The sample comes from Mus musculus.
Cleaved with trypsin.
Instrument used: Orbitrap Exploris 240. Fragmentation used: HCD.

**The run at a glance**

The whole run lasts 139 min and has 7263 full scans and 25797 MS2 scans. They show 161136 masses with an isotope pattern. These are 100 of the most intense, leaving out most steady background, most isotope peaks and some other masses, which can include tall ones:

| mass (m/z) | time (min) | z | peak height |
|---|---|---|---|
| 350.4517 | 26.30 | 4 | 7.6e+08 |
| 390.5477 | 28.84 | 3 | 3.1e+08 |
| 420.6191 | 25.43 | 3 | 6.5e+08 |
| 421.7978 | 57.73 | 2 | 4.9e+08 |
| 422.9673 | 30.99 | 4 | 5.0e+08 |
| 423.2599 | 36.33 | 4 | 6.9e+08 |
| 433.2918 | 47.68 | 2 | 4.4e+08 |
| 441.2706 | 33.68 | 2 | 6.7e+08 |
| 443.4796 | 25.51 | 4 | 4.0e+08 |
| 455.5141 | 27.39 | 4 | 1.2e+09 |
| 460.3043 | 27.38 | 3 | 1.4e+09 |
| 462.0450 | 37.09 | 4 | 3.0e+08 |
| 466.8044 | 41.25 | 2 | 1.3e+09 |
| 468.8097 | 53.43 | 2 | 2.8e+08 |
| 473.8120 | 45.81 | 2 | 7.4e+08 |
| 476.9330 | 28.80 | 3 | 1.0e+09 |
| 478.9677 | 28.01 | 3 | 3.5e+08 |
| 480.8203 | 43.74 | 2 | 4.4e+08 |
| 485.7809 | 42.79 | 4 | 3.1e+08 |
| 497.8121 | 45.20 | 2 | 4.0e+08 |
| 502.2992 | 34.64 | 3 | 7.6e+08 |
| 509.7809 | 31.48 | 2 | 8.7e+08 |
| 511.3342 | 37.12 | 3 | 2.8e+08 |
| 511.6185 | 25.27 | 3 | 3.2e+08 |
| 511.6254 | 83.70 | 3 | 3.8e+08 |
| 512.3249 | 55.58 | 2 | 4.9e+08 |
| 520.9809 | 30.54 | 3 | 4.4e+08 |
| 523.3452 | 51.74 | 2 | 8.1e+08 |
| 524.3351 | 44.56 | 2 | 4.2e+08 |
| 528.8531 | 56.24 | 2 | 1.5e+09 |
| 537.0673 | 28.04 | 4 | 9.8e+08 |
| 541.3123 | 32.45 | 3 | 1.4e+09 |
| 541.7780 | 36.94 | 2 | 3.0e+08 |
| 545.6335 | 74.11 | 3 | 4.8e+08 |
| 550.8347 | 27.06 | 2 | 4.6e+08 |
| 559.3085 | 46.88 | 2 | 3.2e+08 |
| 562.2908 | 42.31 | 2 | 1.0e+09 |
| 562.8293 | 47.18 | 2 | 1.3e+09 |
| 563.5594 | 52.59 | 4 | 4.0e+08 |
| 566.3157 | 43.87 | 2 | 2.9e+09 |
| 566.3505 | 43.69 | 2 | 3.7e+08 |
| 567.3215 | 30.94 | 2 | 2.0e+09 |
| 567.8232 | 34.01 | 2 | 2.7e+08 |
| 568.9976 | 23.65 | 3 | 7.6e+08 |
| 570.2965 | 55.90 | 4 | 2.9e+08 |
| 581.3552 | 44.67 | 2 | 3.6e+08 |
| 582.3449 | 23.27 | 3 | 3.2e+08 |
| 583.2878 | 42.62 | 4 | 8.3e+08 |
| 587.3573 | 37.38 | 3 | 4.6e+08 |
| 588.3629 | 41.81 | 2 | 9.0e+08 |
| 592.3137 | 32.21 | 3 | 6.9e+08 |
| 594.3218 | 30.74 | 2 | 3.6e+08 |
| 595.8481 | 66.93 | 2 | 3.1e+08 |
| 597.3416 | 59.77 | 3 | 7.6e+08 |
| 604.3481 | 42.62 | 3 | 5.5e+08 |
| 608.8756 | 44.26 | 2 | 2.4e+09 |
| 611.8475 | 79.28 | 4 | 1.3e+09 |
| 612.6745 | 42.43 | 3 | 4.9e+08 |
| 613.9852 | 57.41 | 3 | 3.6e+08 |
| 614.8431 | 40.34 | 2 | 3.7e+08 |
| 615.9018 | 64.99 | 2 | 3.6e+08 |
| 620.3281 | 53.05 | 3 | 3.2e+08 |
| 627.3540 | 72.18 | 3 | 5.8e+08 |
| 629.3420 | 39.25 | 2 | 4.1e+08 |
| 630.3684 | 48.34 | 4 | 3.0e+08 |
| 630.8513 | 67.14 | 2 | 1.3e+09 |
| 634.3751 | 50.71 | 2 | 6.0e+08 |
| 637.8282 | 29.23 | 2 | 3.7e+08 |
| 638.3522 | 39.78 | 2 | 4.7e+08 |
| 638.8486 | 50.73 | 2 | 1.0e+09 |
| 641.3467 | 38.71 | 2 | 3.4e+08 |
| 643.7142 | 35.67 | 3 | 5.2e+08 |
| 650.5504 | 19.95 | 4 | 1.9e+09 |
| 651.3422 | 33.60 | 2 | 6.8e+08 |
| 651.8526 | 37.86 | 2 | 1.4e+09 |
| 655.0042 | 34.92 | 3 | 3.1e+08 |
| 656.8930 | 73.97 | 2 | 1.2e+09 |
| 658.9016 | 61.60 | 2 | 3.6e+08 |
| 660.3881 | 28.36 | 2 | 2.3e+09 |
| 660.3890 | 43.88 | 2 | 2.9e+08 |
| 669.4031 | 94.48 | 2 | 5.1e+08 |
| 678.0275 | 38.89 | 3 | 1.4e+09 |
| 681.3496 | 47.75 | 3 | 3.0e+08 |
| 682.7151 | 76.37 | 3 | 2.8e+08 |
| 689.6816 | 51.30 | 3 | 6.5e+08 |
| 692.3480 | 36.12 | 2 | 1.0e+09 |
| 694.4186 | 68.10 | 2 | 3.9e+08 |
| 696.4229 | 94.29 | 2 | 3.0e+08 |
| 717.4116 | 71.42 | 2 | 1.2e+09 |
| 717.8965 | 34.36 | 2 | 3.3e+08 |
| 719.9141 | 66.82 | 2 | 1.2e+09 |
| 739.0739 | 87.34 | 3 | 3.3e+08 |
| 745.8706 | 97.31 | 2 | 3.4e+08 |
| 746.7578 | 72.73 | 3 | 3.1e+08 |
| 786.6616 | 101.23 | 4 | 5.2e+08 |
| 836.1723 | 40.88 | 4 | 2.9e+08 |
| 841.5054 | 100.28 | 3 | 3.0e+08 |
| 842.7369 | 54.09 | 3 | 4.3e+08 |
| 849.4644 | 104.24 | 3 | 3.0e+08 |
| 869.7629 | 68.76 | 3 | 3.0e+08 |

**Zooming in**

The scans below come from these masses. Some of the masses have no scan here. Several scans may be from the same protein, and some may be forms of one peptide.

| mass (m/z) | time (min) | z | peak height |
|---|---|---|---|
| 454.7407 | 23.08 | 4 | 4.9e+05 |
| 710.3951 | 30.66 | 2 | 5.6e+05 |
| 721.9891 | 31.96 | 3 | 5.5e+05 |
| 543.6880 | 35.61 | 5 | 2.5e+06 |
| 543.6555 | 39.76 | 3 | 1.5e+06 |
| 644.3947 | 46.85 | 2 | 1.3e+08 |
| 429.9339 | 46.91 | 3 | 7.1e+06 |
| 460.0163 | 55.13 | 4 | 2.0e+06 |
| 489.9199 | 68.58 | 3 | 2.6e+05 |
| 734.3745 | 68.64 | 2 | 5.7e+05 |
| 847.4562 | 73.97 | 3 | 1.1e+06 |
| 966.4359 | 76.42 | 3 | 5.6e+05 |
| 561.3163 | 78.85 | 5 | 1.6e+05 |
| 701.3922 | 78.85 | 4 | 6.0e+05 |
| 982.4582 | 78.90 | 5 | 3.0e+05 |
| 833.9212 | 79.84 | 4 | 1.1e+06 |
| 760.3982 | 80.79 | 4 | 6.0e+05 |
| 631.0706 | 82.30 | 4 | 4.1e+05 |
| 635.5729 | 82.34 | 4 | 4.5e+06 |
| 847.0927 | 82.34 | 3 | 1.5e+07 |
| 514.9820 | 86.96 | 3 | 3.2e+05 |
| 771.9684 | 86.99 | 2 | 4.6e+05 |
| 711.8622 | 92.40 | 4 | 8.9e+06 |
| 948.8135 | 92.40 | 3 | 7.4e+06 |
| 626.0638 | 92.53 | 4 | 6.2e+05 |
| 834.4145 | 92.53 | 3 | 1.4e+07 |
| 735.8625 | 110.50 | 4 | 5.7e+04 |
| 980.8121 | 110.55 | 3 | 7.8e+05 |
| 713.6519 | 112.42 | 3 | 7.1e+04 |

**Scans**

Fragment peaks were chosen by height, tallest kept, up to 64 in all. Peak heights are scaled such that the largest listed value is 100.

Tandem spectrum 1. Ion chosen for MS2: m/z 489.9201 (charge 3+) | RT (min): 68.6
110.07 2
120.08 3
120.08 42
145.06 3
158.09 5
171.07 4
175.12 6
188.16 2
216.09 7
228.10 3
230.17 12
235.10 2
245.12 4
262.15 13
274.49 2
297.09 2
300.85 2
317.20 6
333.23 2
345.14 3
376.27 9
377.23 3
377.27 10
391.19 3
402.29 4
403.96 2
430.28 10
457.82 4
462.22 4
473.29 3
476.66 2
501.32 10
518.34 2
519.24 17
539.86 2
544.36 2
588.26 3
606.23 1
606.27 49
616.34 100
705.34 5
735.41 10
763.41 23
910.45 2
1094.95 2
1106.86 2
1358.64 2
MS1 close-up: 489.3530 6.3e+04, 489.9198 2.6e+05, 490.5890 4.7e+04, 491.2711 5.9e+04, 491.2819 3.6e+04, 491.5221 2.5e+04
Peak identities: 120.08 Imm-F, 145.06 internal SG, 158.09 y1-NH3, 175.12 y1, 216.09 internal SGA, 230.17 cleaved tag, 245.12 y2-NH3, 262.15 y2, 317.20 b1, 345.14 internal SGAE, 391.19 y3, 402.29 a2, 430.28 b2, 462.22 y4, 501.32 b3, 519.24 y5, 588.26 y6-H2O, 606.27 y6, 616.34 b4, 705.34 y7, 735.41 a5, 763.41 b5
Leading candidate: (tmt)-SIADFVSGAESR 99%
Protein: Noelin-3 (Olfm3, P63056)

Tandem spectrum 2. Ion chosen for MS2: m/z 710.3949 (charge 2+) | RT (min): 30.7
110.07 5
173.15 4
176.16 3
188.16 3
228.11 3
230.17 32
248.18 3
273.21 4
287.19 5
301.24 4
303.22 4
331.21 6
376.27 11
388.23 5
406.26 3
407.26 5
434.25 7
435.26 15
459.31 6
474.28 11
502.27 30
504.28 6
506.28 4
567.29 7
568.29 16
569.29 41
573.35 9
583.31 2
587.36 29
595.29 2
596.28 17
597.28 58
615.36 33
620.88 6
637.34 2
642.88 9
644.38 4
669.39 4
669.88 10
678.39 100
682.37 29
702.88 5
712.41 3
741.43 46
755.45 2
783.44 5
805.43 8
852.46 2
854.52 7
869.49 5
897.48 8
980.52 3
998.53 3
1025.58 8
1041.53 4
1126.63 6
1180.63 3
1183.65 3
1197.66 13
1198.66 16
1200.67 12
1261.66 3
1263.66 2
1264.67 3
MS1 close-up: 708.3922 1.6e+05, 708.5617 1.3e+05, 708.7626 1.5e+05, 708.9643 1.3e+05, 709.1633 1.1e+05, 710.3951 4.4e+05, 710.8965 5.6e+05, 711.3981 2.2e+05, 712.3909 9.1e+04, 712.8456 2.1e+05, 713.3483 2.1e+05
Peak identities: 230.17 cleaved tag, 303.22 a1, 331.21 b1, 376.27 y1, 388.23 b2, 459.31 y2-CH4SO, 474.28 a3, 502.27 b3, 573.35 y3-CH4SO, 587.36 a4, 615.36 b4, 637.34 y3, 644.38 y4-CH4SO, 678.39 parent-CH4SO(2+), 712.41 b5, 741.43 y5-CH4SO, 755.45 a6, 783.44 b6, 805.43 y5, 854.52 y6-CH4SO, 869.49 a7, 897.48 b7, 980.52 b8-CH4SO, 1025.58 y8-CH4SO
Leading candidate: (tmt)-TGNLPANM(ox)K(tmt) 99%
Protein: Receptor-type tyrosine-protein phosphatase alpha (Ptpra, P18052) (or a close relative)

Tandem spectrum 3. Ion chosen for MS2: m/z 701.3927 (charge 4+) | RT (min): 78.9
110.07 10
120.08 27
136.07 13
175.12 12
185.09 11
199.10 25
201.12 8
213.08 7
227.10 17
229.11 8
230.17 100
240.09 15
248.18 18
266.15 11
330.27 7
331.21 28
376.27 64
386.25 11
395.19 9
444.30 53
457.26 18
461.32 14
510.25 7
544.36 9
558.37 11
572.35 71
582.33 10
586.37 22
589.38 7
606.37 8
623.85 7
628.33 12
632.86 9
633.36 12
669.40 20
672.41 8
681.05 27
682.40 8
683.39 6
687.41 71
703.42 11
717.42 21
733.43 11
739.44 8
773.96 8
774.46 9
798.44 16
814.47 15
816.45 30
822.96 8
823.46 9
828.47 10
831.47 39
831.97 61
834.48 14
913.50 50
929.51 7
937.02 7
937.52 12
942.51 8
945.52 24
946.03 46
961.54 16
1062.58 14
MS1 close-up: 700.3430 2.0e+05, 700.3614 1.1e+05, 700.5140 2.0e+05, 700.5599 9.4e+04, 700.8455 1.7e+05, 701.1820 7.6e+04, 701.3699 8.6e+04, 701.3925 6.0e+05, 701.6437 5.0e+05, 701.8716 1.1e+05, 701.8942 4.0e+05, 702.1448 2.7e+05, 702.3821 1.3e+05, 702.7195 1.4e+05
Peak identities: 120.08 Imm-F, 185.09 internal DP-CO, 199.10 internal PE-CO, 201.12 internal ID-CO, 213.08 internal DP, 227.10 internal PE, 229.11 internal ID, 230.17 cleaved tag, 331.21 b1, 376.27 y1, 444.30 b2, 457.26 y6(2+), 544.36 a3, 558.37 y3, 572.35 b3, 586.37 internal K(tmt)ID, 606.37 internal TFK(tmt), 669.40 y4-H2O, 682.40 b4-H2O, 687.41 y4, 717.42 b8(2+), 733.43 internal FK(tmt)ID, 773.96 b9(2+), 774.46 b9(2+) M+1, 798.44 y5-H2O, 816.45 y5, 822.96 b10-NH3(2+), 823.46 b10-NH3(2+) M+1, 828.47 b5, 831.47 b10(2+), 831.97 b10(2+) M+1, 913.50 y6, 929.51 b6, 937.02 b12-NH3(2+), 937.52 y12(2+), 945.52 b12(2+), 946.03 b12(2+) M+1
Leading candidate: (tmt)-TLQQQTFK(tmt)IDIDPEET(-h2o)VK(tmt) 85%
Protein: UV excision repair protein RAD23 homolog B (Rad23b, P54728)

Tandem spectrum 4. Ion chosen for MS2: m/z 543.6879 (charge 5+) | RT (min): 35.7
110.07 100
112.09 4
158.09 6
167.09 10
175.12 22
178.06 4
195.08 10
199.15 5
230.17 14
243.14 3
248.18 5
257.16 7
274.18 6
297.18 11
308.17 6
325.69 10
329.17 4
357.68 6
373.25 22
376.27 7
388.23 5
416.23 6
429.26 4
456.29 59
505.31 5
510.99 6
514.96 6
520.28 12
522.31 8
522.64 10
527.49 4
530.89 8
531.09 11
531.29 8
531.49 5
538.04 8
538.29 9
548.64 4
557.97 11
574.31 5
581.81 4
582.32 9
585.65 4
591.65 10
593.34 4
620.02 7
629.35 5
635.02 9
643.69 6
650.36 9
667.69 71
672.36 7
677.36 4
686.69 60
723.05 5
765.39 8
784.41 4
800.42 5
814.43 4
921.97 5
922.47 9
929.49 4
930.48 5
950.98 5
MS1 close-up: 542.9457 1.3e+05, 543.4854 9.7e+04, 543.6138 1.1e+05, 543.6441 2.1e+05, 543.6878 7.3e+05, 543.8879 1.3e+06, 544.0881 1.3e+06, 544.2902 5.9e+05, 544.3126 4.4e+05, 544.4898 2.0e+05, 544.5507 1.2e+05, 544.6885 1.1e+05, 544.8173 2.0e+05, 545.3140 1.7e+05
Peak identities: 110.07 Imm-H, 112.09 Imm-R-NH3, 158.09 y1-NH3, 167.09 internal GH-CO, 175.12 y1, 195.08 internal GH, 230.17 cleaved tag, 257.16 y2-NH3, 274.18 y2, 297.18 y5-CH4SO(2+), 325.69 y6-CH4SO(2+), 329.17 y5(2+), 357.68 y6(2+), 373.25 y3, 388.23 b2, 416.23 b5(2+), 456.29 y4-CH4SO, 514.96 b9(3+), 520.28 y4, 530.89 parent-CH4SO(5+), 531.09 parent-CH4SO(5+) M+1, 531.29 parent-CH4SO(5+) M+2, 531.49 parent-CH4SO(5+) M+3, 557.97 b10(3+), 574.31 b3, 591.65 b11(3+), 593.34 y5-CH4SO, 629.35 b12(3+), 650.36 y6-CH4SO, 667.69 b13(3+), 686.69 b14(3+), 765.39 y7-CH4SO
Leading candidate: (tmt)-ASWTRPEK(tmt)QETLDGHM(ox)VVR 99%
Protein: Neural cell adhesion molecule 1 (Ncam1, A0A0A6YY91)

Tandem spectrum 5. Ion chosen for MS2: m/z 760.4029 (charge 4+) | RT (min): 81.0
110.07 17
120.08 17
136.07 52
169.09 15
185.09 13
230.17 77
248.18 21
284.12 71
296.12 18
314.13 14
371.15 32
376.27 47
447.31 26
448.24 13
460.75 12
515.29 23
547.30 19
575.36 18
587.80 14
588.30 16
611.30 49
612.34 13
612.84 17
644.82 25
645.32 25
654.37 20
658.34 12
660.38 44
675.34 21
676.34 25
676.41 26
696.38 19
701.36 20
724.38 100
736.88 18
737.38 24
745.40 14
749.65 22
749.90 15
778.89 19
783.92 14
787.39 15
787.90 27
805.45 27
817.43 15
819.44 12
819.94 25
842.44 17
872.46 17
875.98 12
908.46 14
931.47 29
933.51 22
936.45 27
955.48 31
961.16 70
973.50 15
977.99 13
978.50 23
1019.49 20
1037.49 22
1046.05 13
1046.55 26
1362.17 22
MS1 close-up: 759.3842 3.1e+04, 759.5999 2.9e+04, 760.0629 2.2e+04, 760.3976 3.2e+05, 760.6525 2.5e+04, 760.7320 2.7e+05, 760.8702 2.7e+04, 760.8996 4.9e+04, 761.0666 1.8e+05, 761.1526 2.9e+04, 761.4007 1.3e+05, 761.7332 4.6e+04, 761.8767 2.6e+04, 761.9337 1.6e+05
Peak identities: 136.07 Imm-Y, 230.17 cleaved tag, 376.27 y1, 447.31 y2, 515.29 b3, 575.36 y3, 587.80 b8(2+), 588.30 b8(2+) M+1, 612.34 y8(2+), 612.84 y8(2+) M+1, 644.82 b9(2+), 645.32 b9(2+) M+1, 654.37 b4-NH3, 676.41 y4, 701.36 b10(2+), 736.88 b11(2+), 737.38 b11(2+) M+1, 778.89 b12-NH3(2+), 783.92 y11(2+), 787.39 b12(2+), 787.90 b12(2+) M+1, 805.45 y5, 817.43 b5-NH3, 819.44 y12(2+), 875.98 y13(2+), 908.46 b14(2+), 931.47 b6-NH3, 977.99 b15-NH3(2+), 978.50 b15-NH3(2+) M+1, 1046.05 y16(2+), 1046.55 y16(2+) M+1
Leading candidate: (tmt)-GIDRYNPENLATLERYVETQAK(tmt) 99%
Protein: Eukaryotic translation initiation factor 3 subunit K (Eif3k, Q9DBZ5)

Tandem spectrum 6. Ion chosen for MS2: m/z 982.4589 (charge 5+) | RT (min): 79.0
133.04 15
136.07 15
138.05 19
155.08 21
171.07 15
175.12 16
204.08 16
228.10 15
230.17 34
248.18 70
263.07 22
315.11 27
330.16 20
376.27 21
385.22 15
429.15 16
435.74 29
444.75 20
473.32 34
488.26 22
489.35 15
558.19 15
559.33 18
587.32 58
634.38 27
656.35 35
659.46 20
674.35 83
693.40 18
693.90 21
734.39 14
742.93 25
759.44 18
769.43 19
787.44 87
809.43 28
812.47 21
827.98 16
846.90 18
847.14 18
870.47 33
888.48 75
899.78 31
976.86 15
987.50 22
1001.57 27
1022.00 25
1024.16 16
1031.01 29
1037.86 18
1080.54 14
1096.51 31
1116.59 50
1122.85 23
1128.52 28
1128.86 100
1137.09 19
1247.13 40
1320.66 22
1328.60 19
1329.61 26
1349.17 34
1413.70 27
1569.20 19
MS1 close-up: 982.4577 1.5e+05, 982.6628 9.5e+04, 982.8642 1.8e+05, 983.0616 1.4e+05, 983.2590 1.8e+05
Peak identities: none
Leading candidate: unknown

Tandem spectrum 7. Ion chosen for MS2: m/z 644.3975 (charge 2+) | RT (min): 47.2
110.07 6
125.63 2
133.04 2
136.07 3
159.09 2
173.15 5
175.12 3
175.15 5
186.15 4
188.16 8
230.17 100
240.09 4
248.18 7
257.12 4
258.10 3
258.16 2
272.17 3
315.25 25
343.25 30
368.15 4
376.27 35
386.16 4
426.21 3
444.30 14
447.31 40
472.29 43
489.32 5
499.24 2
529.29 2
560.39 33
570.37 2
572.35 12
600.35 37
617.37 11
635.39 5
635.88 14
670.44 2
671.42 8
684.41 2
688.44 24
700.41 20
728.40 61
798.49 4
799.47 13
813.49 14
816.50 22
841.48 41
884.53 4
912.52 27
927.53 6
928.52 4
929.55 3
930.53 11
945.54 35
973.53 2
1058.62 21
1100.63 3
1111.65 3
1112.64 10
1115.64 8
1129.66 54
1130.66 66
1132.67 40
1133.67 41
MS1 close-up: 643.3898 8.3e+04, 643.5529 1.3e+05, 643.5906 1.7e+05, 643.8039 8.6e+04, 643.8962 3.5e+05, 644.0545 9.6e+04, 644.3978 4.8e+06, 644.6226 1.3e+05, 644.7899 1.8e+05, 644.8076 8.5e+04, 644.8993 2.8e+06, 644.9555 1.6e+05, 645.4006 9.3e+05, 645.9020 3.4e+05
Peak identities: 230.17 cleaved tag, 240.09 internal EQ-H2O, 257.12 internal QQ, 258.10 internal EQ, 315.25 a1, 343.25 b1, 368.15 internal EQQ-H2O, 376.27 y1, 386.16 internal EQQ, 444.30 a2, 447.31 y2, 472.29 b2, 499.24 internal EQQL, 560.39 y3, 572.35 a3, 600.35 b3, 635.39 parent-H2O(2+), 635.88 parent-NH3(2+), 670.44 y4-H2O, 671.42 y4-NH3, 688.44 y4, 700.41 a4, 728.40 b4, 799.47 y5-NH3, 813.49 a5, 816.50 y5, 841.48 b5, 884.53 a6, 912.52 b6, 927.53 y6-H2O, 928.52 y6-NH3, 945.54 y6
Leading candidate: (tmt)-LEQQLAK(tmt) 99%
Protein: Coronin-1C (Coro1c, Q9WUM4) (or a close relative)

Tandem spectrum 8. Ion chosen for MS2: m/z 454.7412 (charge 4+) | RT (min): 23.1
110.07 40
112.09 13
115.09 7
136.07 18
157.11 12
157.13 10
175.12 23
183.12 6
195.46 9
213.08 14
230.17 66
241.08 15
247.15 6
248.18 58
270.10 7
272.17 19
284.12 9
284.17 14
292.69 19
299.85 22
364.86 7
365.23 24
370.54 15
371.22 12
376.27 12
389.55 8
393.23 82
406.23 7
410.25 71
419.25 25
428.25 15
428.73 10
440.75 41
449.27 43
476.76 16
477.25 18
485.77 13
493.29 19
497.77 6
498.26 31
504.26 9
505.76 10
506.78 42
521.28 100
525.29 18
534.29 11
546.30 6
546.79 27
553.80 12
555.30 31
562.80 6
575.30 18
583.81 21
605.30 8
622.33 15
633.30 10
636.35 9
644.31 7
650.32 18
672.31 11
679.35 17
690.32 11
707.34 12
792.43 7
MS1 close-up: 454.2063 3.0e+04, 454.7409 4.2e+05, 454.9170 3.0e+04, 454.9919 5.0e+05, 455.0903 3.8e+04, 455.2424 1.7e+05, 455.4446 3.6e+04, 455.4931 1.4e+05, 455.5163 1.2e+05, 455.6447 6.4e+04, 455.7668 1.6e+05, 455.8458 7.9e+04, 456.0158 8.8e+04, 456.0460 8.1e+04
Peak identities: 112.09 Imm-R-NH3, 136.07 Imm-Y, 157.11 y1-H2O, 175.12 y1, 195.46 y4(3+), 213.08 internal PD, 230.17 cleaved tag, 270.10 internal GPD, 272.17 y2, 284.12 internal EGP, 284.17 y4-NH3(2+), 292.69 y4(2+), 299.85 y7(3+), 365.23 a1, 370.54 y9(3+), 389.55 y10(3+), 393.23 b1, 410.25 y3-H2O, 440.75 y7-NH3(2+), 449.27 y7(2+), 493.29 a2, 497.77 y8-H2O(2+), 498.26 y8-NH3(2+), 504.26 b2-NH3, 506.78 y8(2+), 521.28 b2, 546.30 y9-H2O(2+), 546.79 y9-NH3(2+), 555.30 y9(2+), 575.30 y10-NH3(2+), 583.81 y10(2+), 622.33 a3, 633.30 b3-NH3, 650.32 b3, 679.35 a4, 690.32 b4-NH3, 707.34 b4
Leading candidate: (tmt)-YQEGPDAIERRPR 99%
Protein: G-protein-signaling modulator 1 (Gpsm1, Q6IR34)

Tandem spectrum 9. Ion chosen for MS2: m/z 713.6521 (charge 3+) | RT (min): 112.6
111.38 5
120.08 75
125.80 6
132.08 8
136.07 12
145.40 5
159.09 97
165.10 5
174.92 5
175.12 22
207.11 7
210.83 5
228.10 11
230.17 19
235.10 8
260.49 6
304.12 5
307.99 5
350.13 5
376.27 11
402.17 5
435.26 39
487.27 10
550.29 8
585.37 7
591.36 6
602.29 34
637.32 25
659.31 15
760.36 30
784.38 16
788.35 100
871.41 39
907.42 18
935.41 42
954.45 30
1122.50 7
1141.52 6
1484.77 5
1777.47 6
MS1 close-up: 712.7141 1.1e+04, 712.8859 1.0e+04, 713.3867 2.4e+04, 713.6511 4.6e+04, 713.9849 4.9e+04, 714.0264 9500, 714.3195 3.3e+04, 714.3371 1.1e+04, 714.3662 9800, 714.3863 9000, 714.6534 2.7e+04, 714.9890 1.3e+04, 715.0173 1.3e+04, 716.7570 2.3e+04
Peak identities: 120.08 Imm-F, 159.09 Imm-W, 175.12 y1, 207.11 internal SF-CO, 230.17 cleaved tag, 235.10 internal SF, 350.13 internal FSD, 435.26 y3, 487.27 b2, 550.29 y4, 602.29 b3, 637.32 y5, 659.31 b4, 760.36 a5, 784.38 y6, 788.35 b5, 871.41 y7, 907.42 a6, 935.41 b6, 954.45 y8-CH4SO
Leading candidate: (tmt)-QEDGEFWM(ox)SFSDFLR 99%
Protein: Calpain-2 catalytic subunit (Capn2, O08529)

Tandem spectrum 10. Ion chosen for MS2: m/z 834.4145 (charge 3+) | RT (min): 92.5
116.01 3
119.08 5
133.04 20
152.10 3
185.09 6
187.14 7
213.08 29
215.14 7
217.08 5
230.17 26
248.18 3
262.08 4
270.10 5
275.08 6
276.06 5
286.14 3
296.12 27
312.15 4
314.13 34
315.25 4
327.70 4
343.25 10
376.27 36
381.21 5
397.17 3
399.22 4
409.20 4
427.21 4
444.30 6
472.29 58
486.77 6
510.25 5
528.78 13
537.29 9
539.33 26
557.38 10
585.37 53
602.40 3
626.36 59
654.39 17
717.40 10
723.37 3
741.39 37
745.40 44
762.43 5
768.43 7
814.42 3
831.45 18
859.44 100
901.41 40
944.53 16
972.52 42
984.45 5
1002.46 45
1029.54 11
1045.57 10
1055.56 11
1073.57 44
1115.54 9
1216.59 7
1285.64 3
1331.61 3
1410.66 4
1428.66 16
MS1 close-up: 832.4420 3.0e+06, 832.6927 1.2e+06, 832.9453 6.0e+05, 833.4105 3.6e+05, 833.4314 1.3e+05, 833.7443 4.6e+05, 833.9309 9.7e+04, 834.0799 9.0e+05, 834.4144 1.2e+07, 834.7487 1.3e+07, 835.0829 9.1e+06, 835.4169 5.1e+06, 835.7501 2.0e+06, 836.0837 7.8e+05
Peak identities: 133.04 Imm-C(cam), 185.09 internal PD-CO, 187.14 internal LT-CO, 213.08 internal PD, 215.14 internal LT, 217.08 internal DT, 230.17 cleaved tag, 262.08 internal TC(cam), 275.08 internal C(cam)N, 276.06 internal C(cam)D, 296.12 internal TPD-H2O, 314.13 internal TPD, 315.25 a1, 343.25 b1, 376.27 y1, 427.21 internal LTPD, 444.30 a2, 472.29 b2, 539.33 y2, 557.38 a3, 585.37 b3, 626.36 y3, 717.40 a4, 723.37 y4-H2O, 741.39 y4, 745.40 b4, 831.45 a5, 859.44 b5, 901.41 y5, 944.53 a6, 972.52 b6, 984.45 y6-H2O, 1002.46 y6, 1045.57 a7, 1055.56 b7-H2O, 1073.57 b7, 1115.54 y7, 1216.59 y8, 1285.64 b9, 1331.61 y9, 1410.66 y10-H2O, 1428.66 y10
Leading candidate: (tmt)-LEIC(cam)NLTPDTLTC(cam)DSYK(tmt) 99%
Protein: Calpain-2 catalytic subunit (Capn2, O08529)

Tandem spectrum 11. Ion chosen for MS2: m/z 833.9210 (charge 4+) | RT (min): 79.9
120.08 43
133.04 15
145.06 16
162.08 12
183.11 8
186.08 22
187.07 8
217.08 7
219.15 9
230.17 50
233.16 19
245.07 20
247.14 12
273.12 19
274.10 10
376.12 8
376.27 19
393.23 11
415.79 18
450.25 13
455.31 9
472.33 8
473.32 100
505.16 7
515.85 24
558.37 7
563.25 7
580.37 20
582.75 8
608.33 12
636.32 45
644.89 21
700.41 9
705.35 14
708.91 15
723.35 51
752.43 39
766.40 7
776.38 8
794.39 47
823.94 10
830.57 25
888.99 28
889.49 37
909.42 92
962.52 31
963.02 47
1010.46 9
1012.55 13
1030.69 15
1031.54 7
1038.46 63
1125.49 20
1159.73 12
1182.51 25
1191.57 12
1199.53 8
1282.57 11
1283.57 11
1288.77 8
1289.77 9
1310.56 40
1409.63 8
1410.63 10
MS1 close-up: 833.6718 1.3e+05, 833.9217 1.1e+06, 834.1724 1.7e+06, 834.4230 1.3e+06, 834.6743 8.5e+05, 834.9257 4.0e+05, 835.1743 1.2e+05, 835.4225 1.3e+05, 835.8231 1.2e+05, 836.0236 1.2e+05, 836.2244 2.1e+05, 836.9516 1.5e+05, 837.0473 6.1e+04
Peak identities: 120.08 Imm-F, 133.04 Imm-C(cam), 145.06 internal SG, 186.08 internal GQ, 187.07 internal AD, 217.08 internal ES, 219.15 internal VF-CO, 230.17 cleaved tag, 245.07 internal DE, 247.14 internal VF, 273.12 internal SGQ, 274.10 internal SAD, 376.12 internal C(cam)SQ, 376.27 y1, 393.23 b1, 415.79 y3(2+), 450.25 b2, 455.31 y2-H2O, 472.33 y4(2+), 473.32 y2, 505.16 internal C(cam)SQE, 515.85 y5(2+), 558.37 internal SIK(tmt), 580.37 y6(2+), 608.33 a3, 636.32 b3, 644.89 y7(2+), 700.41 y8-NH3(2+), 705.35 b4-H2O, 708.91 y8(2+), 723.35 b4, 752.43 y9(2+), 766.40 a5, 776.38 b5-H2O, 794.39 b5, 823.94 y10-NH3(2+), 830.57 y3, 888.99 y11(2+), 889.49 y11(2+) M+1, 909.42 b6, 962.52 y12(2+), 963.02 y12(2+) M+1, 1010.46 a7, 1030.69 y5, 1038.46 b7, 1125.49 b8, 1159.73 y6, 1182.51 b9, 1282.57 a10, 1283.57 a10 M+1, 1288.77 y7, 1289.77 y7 M+1, 1310.56 b10, 1409.63 b11, 1410.63 b11 M+1
Leading candidate: (tmt)-YGWSADESGQVFIC(cam)SQEESIK(tmt)PK(tmt) 99%
Protein: Eukaryotic translation initiation factor 3 subunit K (Eif3k, Q9DBZ5)

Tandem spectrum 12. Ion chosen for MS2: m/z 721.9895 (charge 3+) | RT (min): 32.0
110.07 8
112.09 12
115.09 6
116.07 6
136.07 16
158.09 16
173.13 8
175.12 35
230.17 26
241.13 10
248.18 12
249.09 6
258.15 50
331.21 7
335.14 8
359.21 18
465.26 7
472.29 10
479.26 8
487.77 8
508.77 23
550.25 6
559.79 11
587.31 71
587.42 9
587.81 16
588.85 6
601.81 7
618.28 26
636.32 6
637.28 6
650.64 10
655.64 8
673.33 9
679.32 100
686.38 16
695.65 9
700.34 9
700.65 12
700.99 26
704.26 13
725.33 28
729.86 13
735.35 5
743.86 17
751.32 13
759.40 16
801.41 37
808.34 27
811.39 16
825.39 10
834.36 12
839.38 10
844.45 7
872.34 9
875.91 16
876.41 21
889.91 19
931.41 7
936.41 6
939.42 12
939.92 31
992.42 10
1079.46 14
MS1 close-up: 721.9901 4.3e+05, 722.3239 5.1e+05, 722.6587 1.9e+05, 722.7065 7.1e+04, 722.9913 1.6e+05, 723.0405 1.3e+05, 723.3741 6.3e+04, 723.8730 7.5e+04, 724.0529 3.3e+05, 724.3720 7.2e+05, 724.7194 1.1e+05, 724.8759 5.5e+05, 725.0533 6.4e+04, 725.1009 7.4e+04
Peak identities: 112.09 Imm-R-NH3, 136.07 Imm-Y, 158.09 y1-NH3, 175.12 y1, 230.17 cleaved tag, 258.15 y2-CH4SO, 331.21 a1, 359.21 b1, 472.29 b2, 479.26 b6(2+), 550.25 y4-CH4SO, 587.31 b3, 601.81 b9(2+), 637.28 y5-CH4SO, 686.38 b4, 700.65 parent-CH4SO(3+), 700.99 parent-CH4SO(3+) M+1, 751.32 y6-CH4SO, 801.41 b5
Leading candidate: (tmt)-EIDVDRSGTM(ox)NSYEM(ox)R 99%
Protein: Calpain-2 catalytic subunit (Capn2, O08529)

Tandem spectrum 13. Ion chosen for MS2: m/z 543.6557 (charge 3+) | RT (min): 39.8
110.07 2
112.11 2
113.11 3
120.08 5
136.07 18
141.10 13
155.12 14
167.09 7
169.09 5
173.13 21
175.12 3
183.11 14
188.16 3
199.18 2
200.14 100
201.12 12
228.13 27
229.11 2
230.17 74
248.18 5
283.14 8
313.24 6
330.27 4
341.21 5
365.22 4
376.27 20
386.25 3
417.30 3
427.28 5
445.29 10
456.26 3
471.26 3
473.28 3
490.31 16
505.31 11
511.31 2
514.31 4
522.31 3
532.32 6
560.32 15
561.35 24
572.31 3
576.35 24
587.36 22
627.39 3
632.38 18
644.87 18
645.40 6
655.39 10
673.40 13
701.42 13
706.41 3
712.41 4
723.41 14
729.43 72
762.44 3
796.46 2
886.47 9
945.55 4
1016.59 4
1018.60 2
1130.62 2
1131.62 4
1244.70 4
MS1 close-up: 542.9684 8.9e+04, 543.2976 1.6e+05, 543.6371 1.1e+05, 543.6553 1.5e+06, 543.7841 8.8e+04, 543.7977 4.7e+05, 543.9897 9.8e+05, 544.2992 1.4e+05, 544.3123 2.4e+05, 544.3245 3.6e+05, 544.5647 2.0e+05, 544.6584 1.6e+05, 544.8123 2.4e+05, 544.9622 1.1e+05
Peak identities: 141.10 internal PA-CO, 169.09 internal PA, 200.14 a2, 201.12 internal LD-CO, 228.13 b2, 229.11 internal LD, 230.17 cleaved tag, 341.21 b3, 365.22 y5(2+), 376.27 y1, 417.30 internal SK(tmt)-CO, 427.28 internal SK(tmt)-H2O, 445.29 internal SK(tmt), 473.28 y2-NH3, 490.31 y2, 560.32 internal DSK(tmt), 561.35 y3, 587.36 y7(2+), 632.38 y4, 644.87 y8(2+), 673.40 internal LDSK(tmt), 701.42 y9(2+), 712.41 y5-NH3, 729.43 y5
Leading candidate: NILDSK(tmt)PAANK(tmt) 99%
Protein: Coronin-1C (Coro1c, Q9WUM4)

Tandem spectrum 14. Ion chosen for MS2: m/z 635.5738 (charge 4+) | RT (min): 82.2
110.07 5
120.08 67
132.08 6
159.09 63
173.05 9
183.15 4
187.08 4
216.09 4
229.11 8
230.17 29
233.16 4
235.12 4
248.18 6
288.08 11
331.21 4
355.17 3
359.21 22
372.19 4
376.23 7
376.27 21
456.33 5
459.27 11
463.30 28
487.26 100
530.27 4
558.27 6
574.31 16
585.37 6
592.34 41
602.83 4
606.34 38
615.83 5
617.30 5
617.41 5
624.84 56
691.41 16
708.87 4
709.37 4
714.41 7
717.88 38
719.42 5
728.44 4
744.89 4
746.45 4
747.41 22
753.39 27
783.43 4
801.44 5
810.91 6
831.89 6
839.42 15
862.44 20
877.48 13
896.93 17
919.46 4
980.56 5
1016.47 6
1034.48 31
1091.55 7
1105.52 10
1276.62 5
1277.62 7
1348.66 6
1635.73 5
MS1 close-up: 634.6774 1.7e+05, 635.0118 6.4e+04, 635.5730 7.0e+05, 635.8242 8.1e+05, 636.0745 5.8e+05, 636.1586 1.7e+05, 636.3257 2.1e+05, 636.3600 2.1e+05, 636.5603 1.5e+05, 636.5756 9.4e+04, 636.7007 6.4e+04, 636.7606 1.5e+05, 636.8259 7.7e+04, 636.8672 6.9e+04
Peak identities: 120.08 Imm-F, 159.09 Imm-W, 173.05 internal DG, 216.09 internal TN, 229.11 internal LD, 230.17 cleaved tag, 288.08 internal DGD, 331.21 a1, 359.21 b1, 372.19 internal TNR, 376.27 y1, 459.27 a2, 463.30 y2, 487.26 b2, 558.27 internal WTNR, 574.31 y7(2+), 592.34 y3, 606.34 a3, 615.83 y8-H2O(2+), 617.30 b3-NH3, 624.84 y8(2+), 691.41 y4, 708.87 y9-H2O(2+), 709.37 y9-NH3(2+), 717.88 y9(2+), 719.42 a4, 744.89 y10-NH3(2+), 747.41 b4, 753.39 y10(2+), 810.91 y11(2+), 831.89 b12(2+), 839.42 y12(2+), 862.44 b5, 877.48 y5, 896.93 y13(2+), 919.46 b6, 1016.47 b7-H2O, 1034.48 b7, 1105.52 b8
Leading candidate: (tmt)-EQFLDGDAWTNRWVESK(tmt) 99%
Protein: Calreticulin (Calr, P14211)

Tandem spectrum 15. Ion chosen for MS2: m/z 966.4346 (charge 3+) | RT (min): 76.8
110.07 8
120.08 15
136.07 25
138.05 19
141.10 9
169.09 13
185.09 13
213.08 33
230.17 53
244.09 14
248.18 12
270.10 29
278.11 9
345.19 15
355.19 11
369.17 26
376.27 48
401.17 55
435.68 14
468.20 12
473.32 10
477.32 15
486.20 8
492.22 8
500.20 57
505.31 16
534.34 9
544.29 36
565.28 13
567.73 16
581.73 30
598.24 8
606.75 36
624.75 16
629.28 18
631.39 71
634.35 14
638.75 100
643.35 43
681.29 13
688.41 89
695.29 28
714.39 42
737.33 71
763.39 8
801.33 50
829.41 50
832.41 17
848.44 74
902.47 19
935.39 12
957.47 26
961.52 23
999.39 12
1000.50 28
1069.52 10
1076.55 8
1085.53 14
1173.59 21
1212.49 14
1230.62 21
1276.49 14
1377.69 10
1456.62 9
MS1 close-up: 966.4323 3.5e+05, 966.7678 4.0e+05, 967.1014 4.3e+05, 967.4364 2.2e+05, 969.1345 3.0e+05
Peak identities: 110.07 Imm-H, 120.08 Imm-F, 136.07 Imm-Y, 185.09 internal PD-CO, 213.08 internal PD, 230.17 cleaved tag, 270.10 internal GPD, 278.11 internal YN, 345.19 b1, 376.27 y1, 401.17 b5(2+), 435.68 b6(2+), 477.32 y2, 492.22 b2, 500.20 b7(2+), 534.34 y3, 565.28 b3-CH4SO, 581.73 b8(2+), 629.28 b3, 631.39 y4, 638.75 b9(2+), 688.41 y5, 695.29 b10(2+), 737.33 b5-CH4SO, 801.33 b5, 848.44 y6, 935.39 b7-CH4SO, 961.52 y7, 999.39 b7, 1076.55 y8, 1173.59 y9, 1212.49 b9-CH4SO, 1230.62 y10, 1276.49 b9, 1377.69 y11, 1456.62 b11-CH4SO
Leading candidate: (tmt)-DM(ox)HGDS(-h2o)EYNIMFGPDIC(cam)GPGTK(tmt) 85%
Protein: Calreticulin (Calr, P14211)

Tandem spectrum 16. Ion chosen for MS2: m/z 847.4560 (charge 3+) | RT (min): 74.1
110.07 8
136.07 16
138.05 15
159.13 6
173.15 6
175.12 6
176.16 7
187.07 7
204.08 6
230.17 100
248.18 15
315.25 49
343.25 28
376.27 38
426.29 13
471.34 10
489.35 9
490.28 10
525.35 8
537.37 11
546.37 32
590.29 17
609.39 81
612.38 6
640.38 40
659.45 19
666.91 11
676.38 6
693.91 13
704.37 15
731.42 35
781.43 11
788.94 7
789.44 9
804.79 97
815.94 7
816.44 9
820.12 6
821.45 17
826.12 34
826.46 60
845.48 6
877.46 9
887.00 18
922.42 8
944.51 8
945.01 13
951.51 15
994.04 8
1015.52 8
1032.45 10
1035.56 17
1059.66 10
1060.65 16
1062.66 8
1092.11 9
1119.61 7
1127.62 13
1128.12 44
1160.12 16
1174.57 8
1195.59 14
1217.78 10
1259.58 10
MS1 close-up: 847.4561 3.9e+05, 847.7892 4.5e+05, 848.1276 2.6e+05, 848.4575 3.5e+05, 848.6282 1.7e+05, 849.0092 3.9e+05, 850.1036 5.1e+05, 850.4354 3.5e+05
Peak identities: 230.17 cleaved tag, 315.25 a1, 343.25 b1, 376.27 y1, 426.29 b2-CH4SO, 471.34 y2-H2O, 489.35 y2, 490.28 b2, 525.35 b3-CH4SO, 537.37 y6(2+), 546.37 y3, 609.39 y8(2+), 640.38 b4-CH4SO, 659.45 y4, 666.91 y9(2+), 676.38 a4, 704.37 b4, 731.42 y10(2+), 788.94 y11(2+), 789.44 y11(2+) M+1, 826.12 parent-CH4SO(3+), 826.46 parent-CH4SO(3+) M+1, 845.48 y12(2+), 1015.52 b7-CH4SO, 1217.78 y8, 1259.58 b9-CH4SO
Leading candidate: (tmt)-IM(ox)VDM(ox)LDEDGSGK(tmt)LGLK(tmt) 99%
Protein: Calpain-2 catalytic subunit (Capn2, O08529)

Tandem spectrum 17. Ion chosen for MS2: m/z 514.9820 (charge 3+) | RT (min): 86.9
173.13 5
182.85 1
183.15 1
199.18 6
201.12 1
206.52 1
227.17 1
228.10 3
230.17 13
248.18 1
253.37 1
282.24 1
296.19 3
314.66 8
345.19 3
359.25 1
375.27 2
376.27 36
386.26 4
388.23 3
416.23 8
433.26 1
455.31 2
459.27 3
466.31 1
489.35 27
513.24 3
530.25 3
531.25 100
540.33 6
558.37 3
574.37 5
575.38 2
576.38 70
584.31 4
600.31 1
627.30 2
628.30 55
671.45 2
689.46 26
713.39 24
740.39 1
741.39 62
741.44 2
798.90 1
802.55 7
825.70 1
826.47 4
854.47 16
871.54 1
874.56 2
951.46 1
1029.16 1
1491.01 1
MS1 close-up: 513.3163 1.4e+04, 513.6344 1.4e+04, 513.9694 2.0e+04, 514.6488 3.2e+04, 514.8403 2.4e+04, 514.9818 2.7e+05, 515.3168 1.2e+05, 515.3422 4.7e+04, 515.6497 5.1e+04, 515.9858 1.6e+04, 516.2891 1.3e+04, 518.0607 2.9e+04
Peak identities: 173.13 internal IS-CO, 199.18 internal IL-CO, 201.12 internal IS, 227.17 internal IL, 230.17 cleaved tag, 345.19 b1, 359.25 y1-NH3, 376.27 y1, 388.23 a2, 416.23 b2, 489.35 y2, 513.24 b3-H2O, 531.25 b3, 558.37 y3-H2O, 576.38 y3, 600.31 a4, 628.30 b4, 671.45 y4-H2O, 689.46 y4, 713.39 a5, 741.39 b5, 802.55 y5, 826.47 a6, 854.47 b6
Leading candidate: (tmt)-N(deam)ADPILISLK(tmt) 99%
Protein: Coronin-1C (Coro1c, Q9WUM4)

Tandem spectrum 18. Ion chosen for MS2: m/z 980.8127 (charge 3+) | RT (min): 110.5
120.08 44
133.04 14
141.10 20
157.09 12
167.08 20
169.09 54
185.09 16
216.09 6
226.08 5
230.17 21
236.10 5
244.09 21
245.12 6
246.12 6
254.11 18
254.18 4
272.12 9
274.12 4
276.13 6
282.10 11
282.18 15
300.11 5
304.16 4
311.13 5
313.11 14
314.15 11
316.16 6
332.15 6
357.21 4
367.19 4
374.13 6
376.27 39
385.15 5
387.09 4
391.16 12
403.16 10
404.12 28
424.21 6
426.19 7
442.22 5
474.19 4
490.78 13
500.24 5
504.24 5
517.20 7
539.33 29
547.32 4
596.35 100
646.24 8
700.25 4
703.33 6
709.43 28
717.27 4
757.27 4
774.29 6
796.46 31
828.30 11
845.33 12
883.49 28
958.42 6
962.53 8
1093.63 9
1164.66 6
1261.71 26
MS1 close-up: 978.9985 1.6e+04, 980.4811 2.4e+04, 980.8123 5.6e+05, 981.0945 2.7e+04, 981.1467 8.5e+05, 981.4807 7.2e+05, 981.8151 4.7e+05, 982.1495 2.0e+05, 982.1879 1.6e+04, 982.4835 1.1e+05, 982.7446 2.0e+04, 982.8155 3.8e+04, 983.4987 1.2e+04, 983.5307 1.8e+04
Peak identities: 120.08 Imm-F, 133.04 Imm-C(cam), 141.10 internal PA-CO, 157.09 internal PS-CO, 167.08 internal PS-H2O, 169.09 internal PA, 185.09 internal PS, 216.09 a2, 226.08 b2-H2O, 230.17 cleaved tag, 244.09 b2, 245.12 internal FP, 246.12 internal C(cam)L-CO, 254.11 internal PSS-H2O, 272.12 internal PSS, 274.12 internal C(cam)L, 276.13 internal FQ, 282.10 internal DPS-H2O, 282.18 internal PAL, 300.11 internal DPS, 314.15 internal PSF-H2O, 316.16 internal FPA, 332.15 internal PSF, 376.27 y1, 385.15 internal EC(cam)L-H2O, 387.09 b3-NH3, 391.16 internal FQD, 403.16 internal EC(cam)L, 404.12 b3, 442.22 internal PSSLG, 474.19 internal C(cam)LEA, 490.78 y7(2+), 500.24 internal PSFPA, 504.24 internal LFQD, 517.20 b4, 539.33 y2, 547.32 y8(2+), 596.35 y3, 646.24 b5, 700.25 b6-NH3, 709.43 y4, 717.27 b6, 757.27 b7-NH3, 774.29 b7, 796.46 y5, 828.30 b8-NH3, 845.33 b8, 883.49 y6, 958.42 b9, 962.53 y7-H2O, 1093.63 y8, 1164.66 y9, 1261.71 y10
Leading candidate: NEC(cam)LEAGALFQDPSFPALPSSLGYK(tmt) 99%
Protein: Calpain-2 catalytic subunit (Capn2, O08529)

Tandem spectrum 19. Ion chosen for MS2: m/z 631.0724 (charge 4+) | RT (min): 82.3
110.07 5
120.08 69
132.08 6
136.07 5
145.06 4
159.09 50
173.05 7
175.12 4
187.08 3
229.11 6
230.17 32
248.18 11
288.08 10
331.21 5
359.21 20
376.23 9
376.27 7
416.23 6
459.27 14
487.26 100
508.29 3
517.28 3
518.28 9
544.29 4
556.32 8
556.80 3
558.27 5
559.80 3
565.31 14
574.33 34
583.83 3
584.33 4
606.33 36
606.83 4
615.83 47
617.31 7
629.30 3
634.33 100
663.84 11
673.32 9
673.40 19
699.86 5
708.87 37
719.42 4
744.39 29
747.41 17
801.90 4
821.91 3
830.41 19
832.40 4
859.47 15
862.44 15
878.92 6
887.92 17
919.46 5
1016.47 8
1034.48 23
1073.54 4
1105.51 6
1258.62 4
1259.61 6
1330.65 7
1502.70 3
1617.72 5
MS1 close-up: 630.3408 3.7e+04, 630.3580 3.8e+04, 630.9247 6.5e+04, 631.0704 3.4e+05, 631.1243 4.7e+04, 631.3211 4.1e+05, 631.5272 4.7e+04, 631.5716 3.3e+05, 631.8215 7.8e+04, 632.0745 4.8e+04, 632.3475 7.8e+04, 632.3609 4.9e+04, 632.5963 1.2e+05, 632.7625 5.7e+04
Relative to scan 14, this peptide measures about 18.01 Da lighter. Shared peaks include scan 14's b1, b2, b4, b5, b6, b7, b8 and y1. Shifted by that mass, divided by the ion's charge: that scan's y3 to 574.33, y4 to 673.40, y5 to 859.47, y7(2+) to 565.31, y8(2+) to 615.83.
Peak identities: 120.08 Imm-F, 145.06 internal DG-CO, 159.09 Imm-W, 173.05 internal DG, 229.11 internal LD, 230.17 cleaved tag, 288.08 internal DGD, 331.21 a1, 359.21 b1, 376.27 y1, 459.27 a2, 487.26 b2, 508.29 y6(2+), 556.32 y3-H2O, 556.80 y7-NH3(2+), 558.27 internal WTNR, 565.31 y7(2+), 574.33 y3, 606.33 a3, 606.83 y8-H2O(2+), 615.83 y8(2+), 617.31 b3-NH3, 634.33 b3, 673.40 y4, 699.86 y9-H2O(2+), 708.87 y9(2+), 719.42 a4, 744.39 y10(2+), 747.41 b4, 801.90 y11(2+), 830.41 y12(2+), 859.47 y5, 862.44 b5, 878.92 y13-H2O(2+), 887.92 y13(2+), 919.46 b6, 1016.47 b7-H2O, 1034.48 b7, 1105.51 b8
Leading candidate: (tmt)-EQFLDGDAWTNRWVES(-h2o)K(tmt) 70% or (tmt)-EQFLDGDAWTNRWVE(-h2o)SK(tmt) 20%
Localization is not certain.
Protein: Calreticulin (Calr, P14211)

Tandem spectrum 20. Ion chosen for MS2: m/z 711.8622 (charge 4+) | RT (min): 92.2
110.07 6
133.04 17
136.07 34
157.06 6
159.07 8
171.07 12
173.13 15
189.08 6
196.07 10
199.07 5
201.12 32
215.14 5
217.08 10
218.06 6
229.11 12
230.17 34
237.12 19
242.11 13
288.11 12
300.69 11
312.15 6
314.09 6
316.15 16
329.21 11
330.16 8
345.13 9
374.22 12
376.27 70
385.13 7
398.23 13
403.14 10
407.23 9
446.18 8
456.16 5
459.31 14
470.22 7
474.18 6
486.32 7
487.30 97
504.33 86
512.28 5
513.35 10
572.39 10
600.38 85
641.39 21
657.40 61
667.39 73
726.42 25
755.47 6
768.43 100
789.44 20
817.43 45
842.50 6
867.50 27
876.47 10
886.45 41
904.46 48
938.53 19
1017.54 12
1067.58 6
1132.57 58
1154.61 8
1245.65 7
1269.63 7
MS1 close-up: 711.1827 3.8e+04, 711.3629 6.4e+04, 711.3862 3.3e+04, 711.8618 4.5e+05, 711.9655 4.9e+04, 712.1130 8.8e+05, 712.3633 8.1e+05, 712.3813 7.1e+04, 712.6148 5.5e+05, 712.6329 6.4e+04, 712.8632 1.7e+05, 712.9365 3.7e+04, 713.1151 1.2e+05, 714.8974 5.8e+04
Peak identities: 133.04 Imm-C(cam), 136.07 Imm-Y, 159.07 internal SA, 171.07 internal TS-H2O, 173.13 internal SL-CO, 189.08 internal TS, 199.07 internal SE-H2O, 201.12 internal SL, 215.14 internal IT, 217.08 internal SE, 218.06 internal GC(cam), 229.11 internal ID, 230.17 cleaved tag, 288.11 internal SEA, 312.15 internal DIT-H2O, 316.15 internal SID, 330.16 internal DIT, 345.13 internal SAAD, 374.22 b2, 376.27 y1, 403.14 internal ADSE, 459.31 a3, 486.32 y2-H2O, 487.30 b3, 504.33 y2, 572.39 a4, 600.38 b4, 657.40 b5, 667.39 y3, 768.43 y4, 789.44 a6, 817.43 b6, 867.50 y5, 876.47 a7, 886.45 b7-H2O, 904.46 b7, 938.53 y6, 1017.54 b8, 1067.58 y7, 1132.57 b9, 1154.61 y8, 1245.65 b10, 1269.63 y9
Leading candidate: (tmt)-GSLLGC(cam)SIDITSAADSEAVTYQK(tmt) 99%
Protein: Calpain-2 catalytic subunit (Capn2, O08529)

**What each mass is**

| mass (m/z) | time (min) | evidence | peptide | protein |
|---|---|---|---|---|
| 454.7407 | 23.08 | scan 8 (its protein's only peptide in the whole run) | (tmt)-YQEGPDAIERRPR | Gpsm1 (rests on one peptide) |
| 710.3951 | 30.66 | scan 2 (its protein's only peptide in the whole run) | (tmt)-TGNLPANM(ox)K(tmt) | Ptpra (or a close relative) (rests on one peptide) |
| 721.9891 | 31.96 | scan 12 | (tmt)-EIDVDRSGTM(ox)NSYEM(ox)R | Capn2 |
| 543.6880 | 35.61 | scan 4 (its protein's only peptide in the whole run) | (tmt)-ASWTRPEK(tmt)QETLDGHM(ox)VVR | Ncam1 (rests on one peptide) |
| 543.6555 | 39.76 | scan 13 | NILDSK(tmt)PAANK(tmt) | Coro1c |
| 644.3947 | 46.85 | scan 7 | (tmt)-LEQQLAK(tmt) | Coro1c (or a close relative) |
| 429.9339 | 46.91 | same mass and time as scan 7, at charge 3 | (tmt)-LEQQLAK(tmt) | Coro1c (or a close relative) |
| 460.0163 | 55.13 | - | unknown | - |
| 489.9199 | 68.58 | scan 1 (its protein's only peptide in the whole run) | (tmt)-SIADFVSGAESR | Olfm3 (rests on one peptide) |
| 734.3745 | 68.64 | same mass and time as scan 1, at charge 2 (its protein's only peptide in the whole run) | (tmt)-SIADFVSGAESR | Olfm3 (rests on one peptide) |
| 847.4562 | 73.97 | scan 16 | (tmt)-IM(ox)VDM(ox)LDEDGSGK(tmt)LGLK(tmt) | Capn2 |
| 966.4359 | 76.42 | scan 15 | (tmt)-DM(ox)HGDS(-h2o)EYNIMFGPDIC(cam)GPGTK(tmt) | Calr |
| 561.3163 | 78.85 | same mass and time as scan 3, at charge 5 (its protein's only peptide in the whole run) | (tmt)-TLQQQTFK(tmt)IDIDPEET(-h2o)VK(tmt) | Rad23b (rests on one peptide) |
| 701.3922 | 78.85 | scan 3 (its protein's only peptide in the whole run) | (tmt)-TLQQQTFK(tmt)IDIDPEET(-h2o)VK(tmt) | Rad23b (rests on one peptide) |
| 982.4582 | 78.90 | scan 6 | unknown | - |
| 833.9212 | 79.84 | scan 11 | (tmt)-YGWSADESGQVFIC(cam)SQEESIK(tmt)PK(tmt) | Eif3k |
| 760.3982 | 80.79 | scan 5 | (tmt)-GIDRYNPENLATLERYVETQAK(tmt) | Eif3k |
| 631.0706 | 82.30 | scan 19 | (tmt)-EQFLDGDAWTNRWVES(-h2o)K(tmt) (site uncertain) | Calr |
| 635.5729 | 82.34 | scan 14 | (tmt)-EQFLDGDAWTNRWVESK(tmt) | Calr |
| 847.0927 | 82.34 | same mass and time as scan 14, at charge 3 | (tmt)-EQFLDGDAWTNRWVESK(tmt) | Calr |
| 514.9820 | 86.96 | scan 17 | (tmt)-N(deam)ADPILISLK(tmt) | Coro1c |
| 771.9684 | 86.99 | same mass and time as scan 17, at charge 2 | (tmt)-N(deam)ADPILISLK(tmt) | Coro1c |
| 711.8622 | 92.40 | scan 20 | (tmt)-GSLLGC(cam)SIDITSAADSEAVTYQK(tmt) | Capn2 |
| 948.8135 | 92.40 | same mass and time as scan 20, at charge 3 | (tmt)-GSLLGC(cam)SIDITSAADSEAVTYQK(tmt) | Capn2 |
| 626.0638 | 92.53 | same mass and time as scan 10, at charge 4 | (tmt)-LEIC(cam)NLTPDTLTC(cam)DSYK(tmt) | Capn2 |
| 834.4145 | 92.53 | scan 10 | (tmt)-LEIC(cam)NLTPDTLTC(cam)DSYK(tmt) | Capn2 |
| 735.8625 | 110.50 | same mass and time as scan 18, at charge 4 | NEC(cam)LEAGALFQDPSFPALPSSLGYK(tmt) | Capn2 |
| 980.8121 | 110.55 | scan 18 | NEC(cam)LEAGALFQDPSFPALPSSLGYK(tmt) | Capn2 |
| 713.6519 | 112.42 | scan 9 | (tmt)-QEDGEFWM(ox)SFSDFLR | Capn2 |

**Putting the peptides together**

- Scans 5 and 11: 2 peptides of Eukaryotic translation initiation factor 3 subunit K (Eif3k, Q9DBZ5). These scans cover residues 17-38 and 177-199 of its 218 residues.
- Scans 7, 13 and 17: 3 peptides of Coronin-1C (Coro1c, Q9WUM4). These scans cover residues 382-391, 408-418 and 465-471 of its 474 residues. 1 of the peptides could also come from a close relative.
- Scans 9, 10, 12, 16, 18 and 20: 6 peptides of Calpain-2 catalytic subunit (Capn2, O08529). These scans cover residues 37-61, 235-257, 319-333, 338-354, 579-595 and 613-628 of its 700 residues.
- Scans 14, 15 and 19: 2 peptides of Calreticulin (Calr, P14211). These scans cover residues 25-41 and 121-142 of its 416 residues.